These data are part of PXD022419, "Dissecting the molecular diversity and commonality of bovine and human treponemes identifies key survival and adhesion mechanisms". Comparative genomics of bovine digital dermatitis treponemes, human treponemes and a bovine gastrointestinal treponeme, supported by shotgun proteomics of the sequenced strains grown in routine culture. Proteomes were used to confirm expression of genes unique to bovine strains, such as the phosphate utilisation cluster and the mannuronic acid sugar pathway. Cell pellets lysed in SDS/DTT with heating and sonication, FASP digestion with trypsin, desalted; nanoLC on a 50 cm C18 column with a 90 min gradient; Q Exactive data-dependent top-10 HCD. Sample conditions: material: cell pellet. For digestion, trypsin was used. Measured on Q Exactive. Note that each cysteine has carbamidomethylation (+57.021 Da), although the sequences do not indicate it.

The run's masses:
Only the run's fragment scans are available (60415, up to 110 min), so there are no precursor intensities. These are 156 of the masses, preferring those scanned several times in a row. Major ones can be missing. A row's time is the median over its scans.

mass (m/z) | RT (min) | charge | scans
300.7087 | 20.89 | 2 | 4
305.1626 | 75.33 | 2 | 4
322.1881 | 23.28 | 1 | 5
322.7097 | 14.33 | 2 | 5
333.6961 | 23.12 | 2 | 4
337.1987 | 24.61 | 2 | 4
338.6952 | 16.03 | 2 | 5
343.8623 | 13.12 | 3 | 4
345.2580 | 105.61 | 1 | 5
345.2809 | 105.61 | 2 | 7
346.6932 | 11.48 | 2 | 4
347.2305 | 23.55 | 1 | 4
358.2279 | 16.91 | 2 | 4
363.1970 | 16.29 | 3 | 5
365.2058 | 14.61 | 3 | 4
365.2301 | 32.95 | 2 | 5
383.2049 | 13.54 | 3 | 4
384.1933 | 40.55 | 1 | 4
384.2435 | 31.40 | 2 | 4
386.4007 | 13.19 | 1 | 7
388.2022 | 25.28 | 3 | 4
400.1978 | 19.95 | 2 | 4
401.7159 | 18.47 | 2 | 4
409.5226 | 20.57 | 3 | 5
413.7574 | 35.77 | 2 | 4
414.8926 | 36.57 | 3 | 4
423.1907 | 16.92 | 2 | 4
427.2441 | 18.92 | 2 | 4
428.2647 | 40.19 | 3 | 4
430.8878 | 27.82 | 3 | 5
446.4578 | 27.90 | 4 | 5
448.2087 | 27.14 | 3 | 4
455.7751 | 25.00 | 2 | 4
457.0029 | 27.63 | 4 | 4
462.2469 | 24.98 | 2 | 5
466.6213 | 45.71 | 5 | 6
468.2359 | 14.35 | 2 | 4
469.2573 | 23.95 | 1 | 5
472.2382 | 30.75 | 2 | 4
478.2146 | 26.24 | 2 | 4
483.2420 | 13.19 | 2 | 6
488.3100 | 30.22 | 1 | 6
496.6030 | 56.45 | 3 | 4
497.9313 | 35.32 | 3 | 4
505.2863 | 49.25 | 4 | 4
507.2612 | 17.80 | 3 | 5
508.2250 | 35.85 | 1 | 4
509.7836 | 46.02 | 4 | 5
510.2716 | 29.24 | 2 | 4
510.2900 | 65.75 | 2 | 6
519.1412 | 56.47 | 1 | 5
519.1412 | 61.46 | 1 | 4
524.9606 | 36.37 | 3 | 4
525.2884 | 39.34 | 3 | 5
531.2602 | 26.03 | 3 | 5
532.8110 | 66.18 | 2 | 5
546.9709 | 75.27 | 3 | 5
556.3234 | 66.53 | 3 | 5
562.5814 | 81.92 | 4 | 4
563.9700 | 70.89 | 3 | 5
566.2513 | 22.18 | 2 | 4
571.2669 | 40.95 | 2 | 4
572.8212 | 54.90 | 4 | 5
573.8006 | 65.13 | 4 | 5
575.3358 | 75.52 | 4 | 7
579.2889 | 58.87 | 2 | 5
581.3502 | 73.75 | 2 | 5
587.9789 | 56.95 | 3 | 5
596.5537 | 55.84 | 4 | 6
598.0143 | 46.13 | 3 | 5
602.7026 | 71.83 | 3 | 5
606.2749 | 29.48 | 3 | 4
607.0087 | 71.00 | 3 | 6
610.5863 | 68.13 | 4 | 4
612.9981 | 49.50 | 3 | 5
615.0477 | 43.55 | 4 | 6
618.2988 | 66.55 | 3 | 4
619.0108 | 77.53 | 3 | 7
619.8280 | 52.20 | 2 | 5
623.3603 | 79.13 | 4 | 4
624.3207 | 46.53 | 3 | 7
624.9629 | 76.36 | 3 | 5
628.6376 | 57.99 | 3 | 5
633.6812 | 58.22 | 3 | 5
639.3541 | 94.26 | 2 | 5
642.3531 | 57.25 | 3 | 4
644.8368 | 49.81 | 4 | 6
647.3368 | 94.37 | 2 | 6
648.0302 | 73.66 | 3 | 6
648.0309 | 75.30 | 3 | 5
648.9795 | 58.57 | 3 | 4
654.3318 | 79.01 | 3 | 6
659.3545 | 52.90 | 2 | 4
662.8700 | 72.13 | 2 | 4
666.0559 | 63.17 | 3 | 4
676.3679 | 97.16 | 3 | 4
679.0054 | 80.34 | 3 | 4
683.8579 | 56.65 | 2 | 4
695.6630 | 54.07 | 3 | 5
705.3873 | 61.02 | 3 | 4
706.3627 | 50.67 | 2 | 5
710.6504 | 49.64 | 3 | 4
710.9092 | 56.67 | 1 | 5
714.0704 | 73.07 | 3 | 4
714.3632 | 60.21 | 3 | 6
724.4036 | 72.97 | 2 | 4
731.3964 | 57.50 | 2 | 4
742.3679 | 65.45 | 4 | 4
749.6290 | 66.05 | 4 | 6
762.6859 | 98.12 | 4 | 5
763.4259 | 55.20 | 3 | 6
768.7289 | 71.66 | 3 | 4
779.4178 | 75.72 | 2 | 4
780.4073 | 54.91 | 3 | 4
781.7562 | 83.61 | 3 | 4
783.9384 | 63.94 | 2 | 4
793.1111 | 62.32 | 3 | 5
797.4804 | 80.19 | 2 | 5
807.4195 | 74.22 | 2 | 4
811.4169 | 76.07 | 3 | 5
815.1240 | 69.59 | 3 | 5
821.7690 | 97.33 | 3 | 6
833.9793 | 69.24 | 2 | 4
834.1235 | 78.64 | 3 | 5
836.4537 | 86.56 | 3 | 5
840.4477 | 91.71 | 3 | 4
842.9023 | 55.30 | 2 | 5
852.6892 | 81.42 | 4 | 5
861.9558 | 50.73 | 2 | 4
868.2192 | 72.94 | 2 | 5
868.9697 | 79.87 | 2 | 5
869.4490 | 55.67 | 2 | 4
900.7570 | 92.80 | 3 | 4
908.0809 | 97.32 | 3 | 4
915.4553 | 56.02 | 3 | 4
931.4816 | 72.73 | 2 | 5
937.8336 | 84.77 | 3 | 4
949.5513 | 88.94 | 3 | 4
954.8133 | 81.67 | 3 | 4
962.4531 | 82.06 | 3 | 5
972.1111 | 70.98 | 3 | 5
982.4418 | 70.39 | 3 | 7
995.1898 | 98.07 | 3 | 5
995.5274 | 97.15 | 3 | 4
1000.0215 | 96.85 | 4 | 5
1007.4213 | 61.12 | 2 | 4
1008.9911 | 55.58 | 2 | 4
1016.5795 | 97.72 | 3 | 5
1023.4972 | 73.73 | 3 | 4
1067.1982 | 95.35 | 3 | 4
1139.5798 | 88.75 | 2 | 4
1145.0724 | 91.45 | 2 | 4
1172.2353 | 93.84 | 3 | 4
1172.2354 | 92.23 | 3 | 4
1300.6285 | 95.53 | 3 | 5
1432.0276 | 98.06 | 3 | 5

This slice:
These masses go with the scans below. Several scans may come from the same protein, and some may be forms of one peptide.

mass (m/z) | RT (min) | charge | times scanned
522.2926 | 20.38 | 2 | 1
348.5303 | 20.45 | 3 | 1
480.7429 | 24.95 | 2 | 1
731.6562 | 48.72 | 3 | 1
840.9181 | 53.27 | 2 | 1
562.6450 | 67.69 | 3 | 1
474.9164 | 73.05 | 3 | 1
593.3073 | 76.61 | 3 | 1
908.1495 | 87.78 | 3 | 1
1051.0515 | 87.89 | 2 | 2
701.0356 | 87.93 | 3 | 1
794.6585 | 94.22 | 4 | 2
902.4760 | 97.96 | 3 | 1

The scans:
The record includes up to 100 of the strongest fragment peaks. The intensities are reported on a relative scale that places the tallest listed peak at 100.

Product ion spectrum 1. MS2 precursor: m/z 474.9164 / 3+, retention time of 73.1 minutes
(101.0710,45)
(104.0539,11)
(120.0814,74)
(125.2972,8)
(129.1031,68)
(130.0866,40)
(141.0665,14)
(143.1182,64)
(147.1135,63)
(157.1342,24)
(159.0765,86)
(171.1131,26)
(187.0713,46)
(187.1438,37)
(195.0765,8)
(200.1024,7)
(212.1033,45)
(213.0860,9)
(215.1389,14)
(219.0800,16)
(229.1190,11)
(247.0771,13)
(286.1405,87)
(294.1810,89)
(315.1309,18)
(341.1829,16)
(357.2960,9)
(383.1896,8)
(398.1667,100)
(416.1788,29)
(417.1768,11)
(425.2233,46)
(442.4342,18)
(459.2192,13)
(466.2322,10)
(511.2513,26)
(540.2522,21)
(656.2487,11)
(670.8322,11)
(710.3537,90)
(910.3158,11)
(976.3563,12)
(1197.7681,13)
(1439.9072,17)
Ion assignments: [(147.1135, "y1"), (294.1810, "y2"), (425.2233, "y3"), (540.2522, "y4"), (710.3537, "y6"), (187.0713, "b2"), (315.1309, "b3"), (416.1788, "b4"), (129.1031, "y1-H2O"), (130.0866, "y1-NH3"), (398.1667, "b4-H2O"), (511.2513, "b5-H2O"), (159.0765, "a2"), (143.1182, "int LG-CO"), (171.1131, "int LG"), (187.1438, "int TI-CO"), (200.1024, "int AQ"), (215.1389, "int TI"), (219.0800, "int DM-CO"), (229.1190, "int LD"), (247.0771, "int DM"), (286.1405, "int GLD"), (101.0710, "immonium Q"), (104.0539, "immonium M"), (120.0814, "immonium F")]
Proposed sequence: DAQTIALGLDMFK
Posterior probability: 0.99
Alternative assignments: none found
Protein: HEAT repeat domain-containing protein (FUT82_02770, A0AAE6IRJ1, Treponema phagedenis)

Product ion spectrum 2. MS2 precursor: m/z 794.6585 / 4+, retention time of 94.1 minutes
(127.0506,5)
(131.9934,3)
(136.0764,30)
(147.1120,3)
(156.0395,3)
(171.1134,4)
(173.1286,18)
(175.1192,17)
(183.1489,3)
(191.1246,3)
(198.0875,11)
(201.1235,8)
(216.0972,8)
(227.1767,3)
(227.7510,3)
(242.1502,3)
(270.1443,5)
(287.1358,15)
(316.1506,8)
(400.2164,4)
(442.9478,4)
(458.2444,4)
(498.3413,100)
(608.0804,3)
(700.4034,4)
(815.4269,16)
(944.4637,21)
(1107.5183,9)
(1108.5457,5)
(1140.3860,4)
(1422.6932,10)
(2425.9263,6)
Ion assignments: [(175.1192, "y1"), (498.3413, "y4"), (700.4034, "y6"), (815.4269, "y7"), (944.4637, "y8"), (1107.5183, "y9"), (1422.6932, "y12"), (216.0972, "b3"), (287.1358, "b4"), (400.2164, "b5"), (127.0506, "b2-H2O"), (198.0875, "b3-H2O"), (171.1134, "int IG"), (173.1286, "int TV-CO"), (201.1235, "int TV"), (227.1767, "int IL"), (242.1502, "int QI"), (316.1506, "int LSD"), (136.0764, "immonium Y")]
Proposed sequence: GSAAIGLAQIGDDATVSILSDLYEDSDPILR
Posterior probability: 0.90
Alternative assignments: none found
Protein: HEAT repeat domain-containing protein (FUT82_02770, A0AAE6IRJ1, Treponema phagedenis)

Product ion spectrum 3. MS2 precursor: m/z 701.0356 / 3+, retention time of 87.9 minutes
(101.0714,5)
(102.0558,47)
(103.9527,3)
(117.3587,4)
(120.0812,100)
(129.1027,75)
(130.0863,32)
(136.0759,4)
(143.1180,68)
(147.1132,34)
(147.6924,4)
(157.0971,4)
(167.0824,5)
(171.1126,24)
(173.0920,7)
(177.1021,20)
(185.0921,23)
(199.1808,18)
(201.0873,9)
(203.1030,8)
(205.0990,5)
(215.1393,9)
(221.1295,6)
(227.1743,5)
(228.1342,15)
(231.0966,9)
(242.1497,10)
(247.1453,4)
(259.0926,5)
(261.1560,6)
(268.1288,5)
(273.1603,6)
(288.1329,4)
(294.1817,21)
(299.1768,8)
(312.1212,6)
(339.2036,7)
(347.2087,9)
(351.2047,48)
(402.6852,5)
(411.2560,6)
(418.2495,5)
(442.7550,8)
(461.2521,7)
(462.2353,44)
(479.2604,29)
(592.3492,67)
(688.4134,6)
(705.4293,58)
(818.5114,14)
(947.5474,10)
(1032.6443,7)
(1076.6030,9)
Ion assignments: [(147.1132, "y1"), (294.1817, "y2"), (351.2047, "y3"), (479.2604, "y4"), (592.3492, "y5"), (705.4293, "y6"), (818.5114, "y7"), (947.5474, "y8"), (1076.6030, "y9"), (171.1126, "b2"), (228.1342, "b3"), (129.1027, "y1-H2O"), (130.0863, "y1-NH3"), (461.2521, "y4-H2O"), (462.2353, "y4-NH3"), (688.4134, "y6-NH3"), (143.1180, "a2"), (173.0920, "int EA-CO"), (177.1021, "int GF-CO"), (185.0921, "int TT-H2O"), (199.1808, "int IL-CO"), (201.0873, "int EA"), (203.1030, "int TT"), (205.0990, "int GF"), (227.1743, "int IL"), (231.0966, "int TE"), (242.1497, "int LQ"), (259.0926, "int EE"), (101.0714, "immonium Q"), (102.0558, "immonium E"), (120.0812, "immonium F")]
Proposed sequence: GLGFFTTTEAEEILLQGFK
Posterior probability: 0.99
Alternative assignments: none found
Protein: HEAT repeat domain-containing protein (FUT82_02770, A0AAE6IRJ1, Treponema phagedenis)

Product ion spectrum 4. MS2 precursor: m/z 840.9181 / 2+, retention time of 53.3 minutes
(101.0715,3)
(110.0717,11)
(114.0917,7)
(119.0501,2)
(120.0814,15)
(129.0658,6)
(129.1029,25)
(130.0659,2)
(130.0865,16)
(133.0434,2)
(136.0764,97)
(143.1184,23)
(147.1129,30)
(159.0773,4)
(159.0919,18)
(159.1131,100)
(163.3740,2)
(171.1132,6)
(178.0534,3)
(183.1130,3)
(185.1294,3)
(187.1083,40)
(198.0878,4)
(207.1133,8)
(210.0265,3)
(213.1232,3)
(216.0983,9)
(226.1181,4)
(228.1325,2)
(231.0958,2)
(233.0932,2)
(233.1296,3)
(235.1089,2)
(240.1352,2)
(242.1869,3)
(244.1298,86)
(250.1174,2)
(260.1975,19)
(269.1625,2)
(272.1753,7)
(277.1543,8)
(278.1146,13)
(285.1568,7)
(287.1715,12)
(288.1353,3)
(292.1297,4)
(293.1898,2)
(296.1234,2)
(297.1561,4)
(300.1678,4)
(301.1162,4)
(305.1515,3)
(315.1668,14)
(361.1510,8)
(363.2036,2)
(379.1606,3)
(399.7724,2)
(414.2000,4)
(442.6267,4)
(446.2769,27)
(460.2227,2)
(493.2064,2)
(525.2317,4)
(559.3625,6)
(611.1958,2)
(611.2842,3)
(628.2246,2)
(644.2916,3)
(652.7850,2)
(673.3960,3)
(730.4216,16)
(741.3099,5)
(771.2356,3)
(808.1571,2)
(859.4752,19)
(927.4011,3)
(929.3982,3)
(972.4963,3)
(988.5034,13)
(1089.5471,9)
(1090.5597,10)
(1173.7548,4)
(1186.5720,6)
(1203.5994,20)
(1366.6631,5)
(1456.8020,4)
Ion assignments: [(147.1129, "y1"), (260.1975, "y2"), (446.2769, "y3"), (559.3625, "y4"), (673.3960, "y5"), (730.4216, "y6"), (859.4752, "y7"), (988.5034, "y8"), (1089.5471, "y9"), (1203.5994, "y10"), (1366.6631, "y11"), (187.1083, "b2"), (244.1298, "b3"), (315.1668, "b4"), (129.1029, "y1-H2O"), (130.0865, "y1-NH3"), (242.1869, "y2-H2O"), (1186.5720, "y10-NH3"), (226.1181, "b3-H2O"), (297.1561, "b4-H2O"), (460.2227, "b5-H2O"), (159.1131, "a2"), (287.1715, "a4"), (101.0715, "int GA-CO"), (129.0658, "int GA"), (198.0878, "int NT-H2O"), (207.1133, "int AY-CO"), (216.0983, "int NT"), (228.1325, "int NL"), (231.0958, "int TE"), (235.1089, "int AY"), (250.1174, "int YN-CO"), (278.1146, "int YN"), (285.1568, "int GNL"), (292.1297, "int GAY"), (301.1162, "int EGN"), (361.1510, "int YNT-H2O"), (379.1606, "int YNT"), (414.2000, "int EGNL"), (136.0764, "immonium Y"), (159.0919, "immonium W"), (1090.5597, "y9 iso1")]
Proposed sequence: SVGAYNTEEGNLWLK
Posterior probability: 0.99
Alternative assignments: none found
Protein: HEAT repeat domain-containing protein (FUT82_02770, A0AAE6IRJ1, Treponema phagedenis)

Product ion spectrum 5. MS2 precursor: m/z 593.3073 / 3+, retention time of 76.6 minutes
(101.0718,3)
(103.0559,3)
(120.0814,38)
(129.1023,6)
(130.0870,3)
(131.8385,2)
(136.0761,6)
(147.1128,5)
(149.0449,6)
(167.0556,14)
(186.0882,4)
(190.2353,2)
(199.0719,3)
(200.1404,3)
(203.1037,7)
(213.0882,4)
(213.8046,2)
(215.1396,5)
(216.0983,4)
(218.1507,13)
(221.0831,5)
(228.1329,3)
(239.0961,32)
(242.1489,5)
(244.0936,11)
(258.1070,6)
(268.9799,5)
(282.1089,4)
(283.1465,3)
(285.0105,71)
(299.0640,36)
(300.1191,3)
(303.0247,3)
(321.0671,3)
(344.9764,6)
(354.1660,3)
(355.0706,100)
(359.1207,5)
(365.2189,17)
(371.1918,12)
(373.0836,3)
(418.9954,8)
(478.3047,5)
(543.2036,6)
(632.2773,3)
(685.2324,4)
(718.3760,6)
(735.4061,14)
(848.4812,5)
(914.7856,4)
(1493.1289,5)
Ion assignments: [(147.1128, "y1"), (218.1507, "y2"), (365.2189, "y3"), (478.3047, "y4"), (735.4061, "y6"), (244.0936, "b2"), (359.1207, "b3"), (129.1023, "y1-H2O"), (130.0870, "y1-NH3"), (200.1404, "y2-H2O"), (718.3760, "y6-NH3"), (543.2036, "b5-H2O"), (216.0983, "a2"), (371.1918, "int LQE"), (101.0718, "immonium Q"), (120.0814, "immonium F")]
Proposed sequence: NEDTTLNAALQELFAK
Posterior probability: 0.99
Alternative assignments: none found
Protein: HEAT repeat domain-containing protein (FUT82_02770, A0AAE6IRJ1, Treponema phagedenis)

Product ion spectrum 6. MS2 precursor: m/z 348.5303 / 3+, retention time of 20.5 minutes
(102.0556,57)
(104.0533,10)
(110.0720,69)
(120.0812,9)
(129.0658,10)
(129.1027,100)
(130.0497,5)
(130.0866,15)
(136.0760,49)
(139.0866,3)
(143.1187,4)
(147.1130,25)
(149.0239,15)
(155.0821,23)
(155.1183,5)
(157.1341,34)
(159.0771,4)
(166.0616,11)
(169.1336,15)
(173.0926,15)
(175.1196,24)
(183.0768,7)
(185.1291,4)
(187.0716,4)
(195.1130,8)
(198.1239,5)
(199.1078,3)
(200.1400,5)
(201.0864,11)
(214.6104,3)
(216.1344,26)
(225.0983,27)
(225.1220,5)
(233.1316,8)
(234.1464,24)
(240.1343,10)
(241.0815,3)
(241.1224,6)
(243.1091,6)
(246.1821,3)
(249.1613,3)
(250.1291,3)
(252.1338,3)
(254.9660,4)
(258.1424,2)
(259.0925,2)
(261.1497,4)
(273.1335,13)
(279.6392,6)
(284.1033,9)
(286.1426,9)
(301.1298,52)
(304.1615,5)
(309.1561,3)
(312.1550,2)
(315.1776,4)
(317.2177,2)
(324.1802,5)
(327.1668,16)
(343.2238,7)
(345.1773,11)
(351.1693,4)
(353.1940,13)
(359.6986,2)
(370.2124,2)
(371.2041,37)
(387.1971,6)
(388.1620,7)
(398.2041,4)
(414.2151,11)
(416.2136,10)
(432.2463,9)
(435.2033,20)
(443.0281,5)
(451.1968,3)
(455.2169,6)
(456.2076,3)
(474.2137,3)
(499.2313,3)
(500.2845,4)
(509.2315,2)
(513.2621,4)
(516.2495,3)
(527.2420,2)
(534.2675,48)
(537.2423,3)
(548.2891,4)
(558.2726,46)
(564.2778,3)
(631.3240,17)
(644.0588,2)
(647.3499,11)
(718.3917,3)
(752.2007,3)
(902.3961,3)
Ion assignments: [(147.1130, "y1"), (246.1821, "y2"), (317.2177, "y3"), (432.2463, "y4"), (200.1400, "b2"), (416.2136, "b4"), (513.2621, "b5"), (129.1027, "y1-H2O"), (130.0866, "y1-NH3"), (414.2151, "y8-NH3++"), (398.2041, "b4-H2O")]
Proposed sequence: AKTDPVDAVK
Posterior probability: 0.90
Alternative assignments: none found
Protein: HEAT repeat domain-containing protein (FUT82_02770, A0AAE6IRJ1, Treponema phagedenis)

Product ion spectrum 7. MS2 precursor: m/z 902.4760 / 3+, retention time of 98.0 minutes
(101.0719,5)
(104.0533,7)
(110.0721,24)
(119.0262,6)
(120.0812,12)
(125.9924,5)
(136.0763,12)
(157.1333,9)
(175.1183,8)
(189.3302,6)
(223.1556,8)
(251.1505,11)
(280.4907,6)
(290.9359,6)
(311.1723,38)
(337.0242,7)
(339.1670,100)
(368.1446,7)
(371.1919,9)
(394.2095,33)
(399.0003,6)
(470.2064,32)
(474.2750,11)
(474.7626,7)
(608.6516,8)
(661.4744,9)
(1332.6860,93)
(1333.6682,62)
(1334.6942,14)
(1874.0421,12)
Ion assignments: [(175.1183, "y1"), (474.2750, "y4"), (1332.6860, "y12"), (339.1670, "b3"), (470.2064, "b4"), (311.1723, "a3"), (223.1556, "int LH-CO"), (251.1505, "int LH"), (371.1919, "int LEQ"), (101.0719, "immonium Q"), (104.0533, "immonium M"), (110.0721, "immonium H"), (120.0812, "immonium F")]
Proposed sequence: [-17.0265]-QNLMVALEQLHLPETAAFLEEVAR
Posterior probability: 0.60
Alternative assignments: none found
Protein: HEAT repeat domain-containing protein (FUT82_02770, A0AAE6IRJ1, Treponema phagedenis), if the peptide is right

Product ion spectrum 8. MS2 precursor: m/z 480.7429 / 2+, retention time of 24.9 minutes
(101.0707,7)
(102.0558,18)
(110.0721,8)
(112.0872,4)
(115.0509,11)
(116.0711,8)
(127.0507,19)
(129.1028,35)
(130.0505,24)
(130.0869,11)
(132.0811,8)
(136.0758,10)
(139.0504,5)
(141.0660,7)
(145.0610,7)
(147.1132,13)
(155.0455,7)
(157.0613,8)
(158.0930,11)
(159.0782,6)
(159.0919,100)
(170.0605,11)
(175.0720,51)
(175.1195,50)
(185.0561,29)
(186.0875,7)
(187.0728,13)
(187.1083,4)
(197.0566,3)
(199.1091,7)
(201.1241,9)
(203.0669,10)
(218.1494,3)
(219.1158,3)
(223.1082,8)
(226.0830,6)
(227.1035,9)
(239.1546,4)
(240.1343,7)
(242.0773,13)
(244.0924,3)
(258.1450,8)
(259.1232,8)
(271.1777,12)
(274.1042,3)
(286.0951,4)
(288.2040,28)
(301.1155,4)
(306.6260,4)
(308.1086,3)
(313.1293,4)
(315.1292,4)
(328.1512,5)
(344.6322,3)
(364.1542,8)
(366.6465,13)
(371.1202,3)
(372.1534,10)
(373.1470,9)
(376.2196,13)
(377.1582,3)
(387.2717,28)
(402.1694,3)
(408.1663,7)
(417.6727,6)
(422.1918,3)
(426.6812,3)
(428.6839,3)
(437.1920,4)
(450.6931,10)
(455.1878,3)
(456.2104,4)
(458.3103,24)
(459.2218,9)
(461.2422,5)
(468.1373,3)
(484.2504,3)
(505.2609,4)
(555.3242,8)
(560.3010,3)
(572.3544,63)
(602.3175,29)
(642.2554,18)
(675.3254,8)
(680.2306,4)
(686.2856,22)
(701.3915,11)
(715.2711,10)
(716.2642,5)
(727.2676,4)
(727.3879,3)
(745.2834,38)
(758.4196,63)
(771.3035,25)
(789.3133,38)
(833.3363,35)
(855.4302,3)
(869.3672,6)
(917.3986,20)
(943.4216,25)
Ion assignments: [(175.1195, "y1"), (288.2040, "y2"), (387.2717, "y3"), (458.3103, "y4"), (572.3544, "y5"), (701.3915, "y6"), (758.4196, "y7"), (203.0669, "b2"), (158.0930, "y1-NH3"), (271.1777, "y2-NH3"), (555.3242, "y5-NH3"), (185.0561, "b2-H2O"), (242.0773, "b3-H2O"), (371.1202, "b4-H2O"), (175.0720, "a2"), (274.1042, "int SGE"), (301.1155, "int GEN"), (315.1292, "int ENA"), (372.1534, "int GENA"), (102.0558, "immonium E"), (112.0872, "immonium R-NH3")]
Proposed sequence: DSGENAVIR
Posterior probability: 0.99
Alternative assignments: none found
Protein: HEAT repeat domain-containing protein (FUT82_02770, A0AAE6IRJ1, Treponema phagedenis)

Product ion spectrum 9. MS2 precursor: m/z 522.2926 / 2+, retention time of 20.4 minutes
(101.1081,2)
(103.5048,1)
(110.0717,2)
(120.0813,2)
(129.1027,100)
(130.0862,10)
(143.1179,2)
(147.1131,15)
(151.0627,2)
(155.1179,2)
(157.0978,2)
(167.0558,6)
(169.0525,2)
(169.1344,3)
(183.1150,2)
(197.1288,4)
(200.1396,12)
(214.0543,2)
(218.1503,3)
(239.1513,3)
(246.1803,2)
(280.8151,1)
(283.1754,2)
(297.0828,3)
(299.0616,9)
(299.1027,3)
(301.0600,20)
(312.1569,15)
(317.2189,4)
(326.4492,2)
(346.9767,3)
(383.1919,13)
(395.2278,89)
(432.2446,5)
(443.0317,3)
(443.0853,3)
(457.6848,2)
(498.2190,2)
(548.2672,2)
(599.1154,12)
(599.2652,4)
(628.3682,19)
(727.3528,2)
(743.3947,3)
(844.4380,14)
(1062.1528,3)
Same neutral mass as scan 6, at another charge and at about the same time. The peaks in common include that scan's b2, y1, y2, y3 and y4.
Ion assignments: [(147.1131, "y1"), (246.1803, "y2"), (317.2189, "y3"), (432.2446, "y4"), (628.3682, "y6"), (743.3947, "y7"), (844.4380, "y8"), (200.1396, "b2"), (129.1027, "y1-H2O"), (130.0862, "y1-NH3"), (183.1150, "b2-NH3"), (283.1754, "b3-H2O"), (312.1569, "int DPV"), (383.1919, "int PVDA"), (101.1081, "immonium K")]
Proposed sequence: AKTDPVDAVK
Posterior probability: 0.99
Alternative assignments: none found
Protein: HEAT repeat domain-containing protein (FUT82_02770, A0AAE6IRJ1, Treponema phagedenis)

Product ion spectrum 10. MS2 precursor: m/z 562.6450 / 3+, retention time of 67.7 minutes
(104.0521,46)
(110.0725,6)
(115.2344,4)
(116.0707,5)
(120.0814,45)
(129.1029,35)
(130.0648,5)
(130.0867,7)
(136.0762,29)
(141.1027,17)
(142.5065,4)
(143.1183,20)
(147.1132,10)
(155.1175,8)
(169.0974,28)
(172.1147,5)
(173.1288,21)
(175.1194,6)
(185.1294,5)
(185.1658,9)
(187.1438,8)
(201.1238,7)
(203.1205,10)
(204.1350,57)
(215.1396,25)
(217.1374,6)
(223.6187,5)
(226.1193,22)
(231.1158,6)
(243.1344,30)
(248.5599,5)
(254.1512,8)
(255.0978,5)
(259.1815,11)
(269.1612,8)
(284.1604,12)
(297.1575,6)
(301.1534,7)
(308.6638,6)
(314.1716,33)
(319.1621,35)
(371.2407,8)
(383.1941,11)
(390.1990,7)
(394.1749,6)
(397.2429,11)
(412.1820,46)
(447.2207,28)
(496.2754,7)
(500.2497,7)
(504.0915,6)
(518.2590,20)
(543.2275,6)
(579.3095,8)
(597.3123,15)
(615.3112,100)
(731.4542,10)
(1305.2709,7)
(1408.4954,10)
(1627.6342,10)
Ion assignments: no ion series assigned
Proposed sequence: unknown

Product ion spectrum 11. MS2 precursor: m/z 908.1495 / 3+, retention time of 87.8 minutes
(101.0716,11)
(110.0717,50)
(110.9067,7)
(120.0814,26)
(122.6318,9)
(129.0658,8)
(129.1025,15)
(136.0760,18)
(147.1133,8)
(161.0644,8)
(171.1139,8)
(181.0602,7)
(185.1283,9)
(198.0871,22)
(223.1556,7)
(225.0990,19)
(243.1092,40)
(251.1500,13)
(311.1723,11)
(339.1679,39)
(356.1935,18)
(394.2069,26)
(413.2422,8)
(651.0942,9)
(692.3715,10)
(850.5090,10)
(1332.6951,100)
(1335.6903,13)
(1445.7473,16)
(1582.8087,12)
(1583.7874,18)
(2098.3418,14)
Ion assignments: [(1332.6951, "y12"), (1445.7473, "y13"), (1582.8087, "y14"), (243.1092, "b2"), (356.1935, "b3"), (225.0990, "b2-H2O"), (339.1679, "b3-NH3"), (101.0716, "a1"), (171.1139, "int VA"), (185.1283, "int AL"), (223.1556, "int LH-CO"), (251.1500, "int LH"), (413.2422, "int VALE"), (110.0717, "immonium H"), (120.0814, "immonium F")]
Proposed sequence: QNLMVALEQLHLPETAAFLEEVAR
Posterior probability: 0.60
Alternative assignments: none found
Protein: HEAT repeat domain-containing protein (FUT82_02770, A0AAE6IRJ1, Treponema phagedenis), if the peptide is right

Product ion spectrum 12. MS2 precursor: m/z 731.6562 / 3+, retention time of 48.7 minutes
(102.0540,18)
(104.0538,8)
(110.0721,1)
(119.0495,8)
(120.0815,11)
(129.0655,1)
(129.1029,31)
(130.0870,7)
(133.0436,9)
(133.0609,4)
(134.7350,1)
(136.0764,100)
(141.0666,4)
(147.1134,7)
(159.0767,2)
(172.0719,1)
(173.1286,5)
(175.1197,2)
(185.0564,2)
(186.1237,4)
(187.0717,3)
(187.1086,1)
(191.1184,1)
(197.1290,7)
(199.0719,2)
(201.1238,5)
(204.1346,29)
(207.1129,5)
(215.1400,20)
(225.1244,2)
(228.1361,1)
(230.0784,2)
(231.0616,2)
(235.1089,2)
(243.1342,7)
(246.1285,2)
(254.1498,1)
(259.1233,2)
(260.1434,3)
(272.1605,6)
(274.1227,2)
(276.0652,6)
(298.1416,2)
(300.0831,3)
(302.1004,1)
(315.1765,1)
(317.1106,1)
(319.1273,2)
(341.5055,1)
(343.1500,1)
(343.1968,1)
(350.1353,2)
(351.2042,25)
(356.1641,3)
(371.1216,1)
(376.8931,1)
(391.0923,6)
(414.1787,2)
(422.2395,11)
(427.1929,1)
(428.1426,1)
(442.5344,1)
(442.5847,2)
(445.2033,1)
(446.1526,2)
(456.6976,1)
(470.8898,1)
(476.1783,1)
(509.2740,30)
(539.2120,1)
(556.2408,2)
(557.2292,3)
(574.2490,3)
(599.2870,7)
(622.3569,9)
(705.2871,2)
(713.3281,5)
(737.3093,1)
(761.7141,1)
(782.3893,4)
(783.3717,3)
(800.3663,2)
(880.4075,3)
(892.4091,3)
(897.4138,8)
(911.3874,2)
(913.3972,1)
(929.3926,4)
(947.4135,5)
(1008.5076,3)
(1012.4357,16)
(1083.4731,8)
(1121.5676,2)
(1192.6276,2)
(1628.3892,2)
Ion assignments: [(147.1134, "y1"), (204.1346, "y2"), (351.2042, "y3"), (422.2395, "y4"), (509.2740, "y5"), (622.3569, "y6"), (782.3893, "y7"), (897.4138, "y8"), (1012.4357, "y9"), (1083.4731, "y10"), (243.1342, "b2"), (947.4135, "b8"), (129.1029, "y1-H2O"), (130.0870, "y1-NH3"), (186.1237, "y2-H2O"), (187.1086, "y2-NH3"), (225.1244, "b2-H2O"), (356.1641, "b3-H2O"), (599.2870, "b5-H2O"), (713.3281, "b6-H2O"), (800.3663, "b7-H2O"), (929.3926, "b8-H2O"), (102.0540, "a1"), (215.1400, "a2"), (141.0666, "int SA-H2O"), (159.0767, "int SA"), (173.1286, "int IS-CO"), (187.0717, "int AD"), (201.1238, "int IS"), (207.1129, "int YA-CO"), (230.0784, "int DN"), (231.0616, "int DD"), (235.1089, "int YA"), (246.1285, "int CI-CO"), (254.1498, "int ISA-H2O"), (260.1434, "int MK"), (272.1605, "int ISA"), (274.1227, "int CI"), (276.0652, "int DC"), (302.1004, "int ADD"), (317.1106, "int DNS"), (350.1353, "int YAD"), (391.0923, "int DDC"), (445.2033, "int KDNS"), (446.1526, "int DNSE"), (476.1783, "int DCIS"), (104.0538, "immonium M"), (120.0815, "immonium F"), (133.0436, "immonium C(cam)"), (136.0764, "immonium Y")]
Proposed sequence: ELMKDNSEYADDCISAFGK
Posterior probability: 0.99
Alternative assignments: none found
Protein: HEAT repeat domain-containing protein (FUT82_02770, A0AAE6IRJ1, Treponema phagedenis)

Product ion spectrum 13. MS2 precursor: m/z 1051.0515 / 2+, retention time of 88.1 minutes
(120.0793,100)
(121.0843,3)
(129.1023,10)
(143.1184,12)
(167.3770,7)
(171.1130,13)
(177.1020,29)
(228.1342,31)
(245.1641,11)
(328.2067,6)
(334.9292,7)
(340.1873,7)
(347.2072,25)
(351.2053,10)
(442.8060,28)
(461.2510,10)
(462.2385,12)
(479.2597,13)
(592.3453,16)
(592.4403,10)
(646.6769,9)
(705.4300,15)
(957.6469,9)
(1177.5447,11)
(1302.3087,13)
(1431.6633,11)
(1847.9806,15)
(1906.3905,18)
Same neutral mass as scan 3, in a different charge state and at about the same time. Recurring here: scan 3's b2, b3, y3, y4, y5 and y6.
Ion assignments: [(351.2053, "y3"), (479.2597, "y4"), (592.3453, "y5"), (705.4300, "y6"), (171.1130, "b2"), (228.1342, "b3"), (129.1023, "y1-H2O"), (461.2510, "y4-H2O"), (462.2385, "y4-NH3"), (143.1184, "a2"), (120.0793, "immonium F"), (121.0843, "immonium F iso1")]
Proposed sequence: GLGFFTTTEAEEILLQGFK
Posterior probability: 0.90
Alternative assignments: none found
Protein: HEAT repeat domain-containing protein (FUT82_02770, A0AAE6IRJ1, Treponema phagedenis)

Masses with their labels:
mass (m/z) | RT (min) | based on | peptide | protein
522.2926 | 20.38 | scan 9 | AKTDPVDAVK | HEAT repeat domain-containing protein (A0AAE6IRJ1)
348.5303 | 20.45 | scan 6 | AKTDPVDAVK | HEAT repeat domain-containing protein (A0AAE6IRJ1)
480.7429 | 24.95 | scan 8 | DSGENAVIR | HEAT repeat domain-containing protein (A0AAE6IRJ1)
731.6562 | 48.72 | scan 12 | ELMKDNSEYADDCISAFGK | HEAT repeat domain-containing protein (A0AAE6IRJ1)
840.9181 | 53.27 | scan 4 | SVGAYNTEEGNLWLK | HEAT repeat domain-containing protein (A0AAE6IRJ1)
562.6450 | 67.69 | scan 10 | no label | -
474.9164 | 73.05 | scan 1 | DAQTIALGLDMFK | HEAT repeat domain-containing protein (A0AAE6IRJ1)
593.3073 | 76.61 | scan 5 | NEDTTLNAALQELFAK | HEAT repeat domain-containing protein (A0AAE6IRJ1)
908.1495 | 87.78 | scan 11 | QNLMVALEQLHLPETAAFLEEVAR (uncertain) | HEAT repeat domain-containing protein (A0AAE6IRJ1), if the peptide is right
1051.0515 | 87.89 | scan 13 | GLGFFTTTEAEEILLQGFK | HEAT repeat domain-containing protein (A0AAE6IRJ1)
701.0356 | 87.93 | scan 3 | GLGFFTTTEAEEILLQGFK | HEAT repeat domain-containing protein (A0AAE6IRJ1)
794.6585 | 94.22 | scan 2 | GSAAIGLAQIGDDATVSILSDLYEDSDPILR | HEAT repeat domain-containing protein (A0AAE6IRJ1)
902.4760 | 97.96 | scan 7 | [-17.0265]-QNLMVALEQLHLPETAAFLEEVAR (uncertain) | HEAT repeat domain-containing protein (A0AAE6IRJ1), if the peptide is right

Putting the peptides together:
- Scans 1, 2, 3, 4, 5, 6, 8, 9, 12 and 13: 8 peptides of HEAT repeat domain-containing protein (FUT82_02770, A0AAE6IRJ1, Treponema phagedenis). These scans cover residues 93-108, 170-188, 242-281, 287-305, 335-344, 350-364 and 440-452 of its 516 residues. Scans 7 and 11 may belong here too.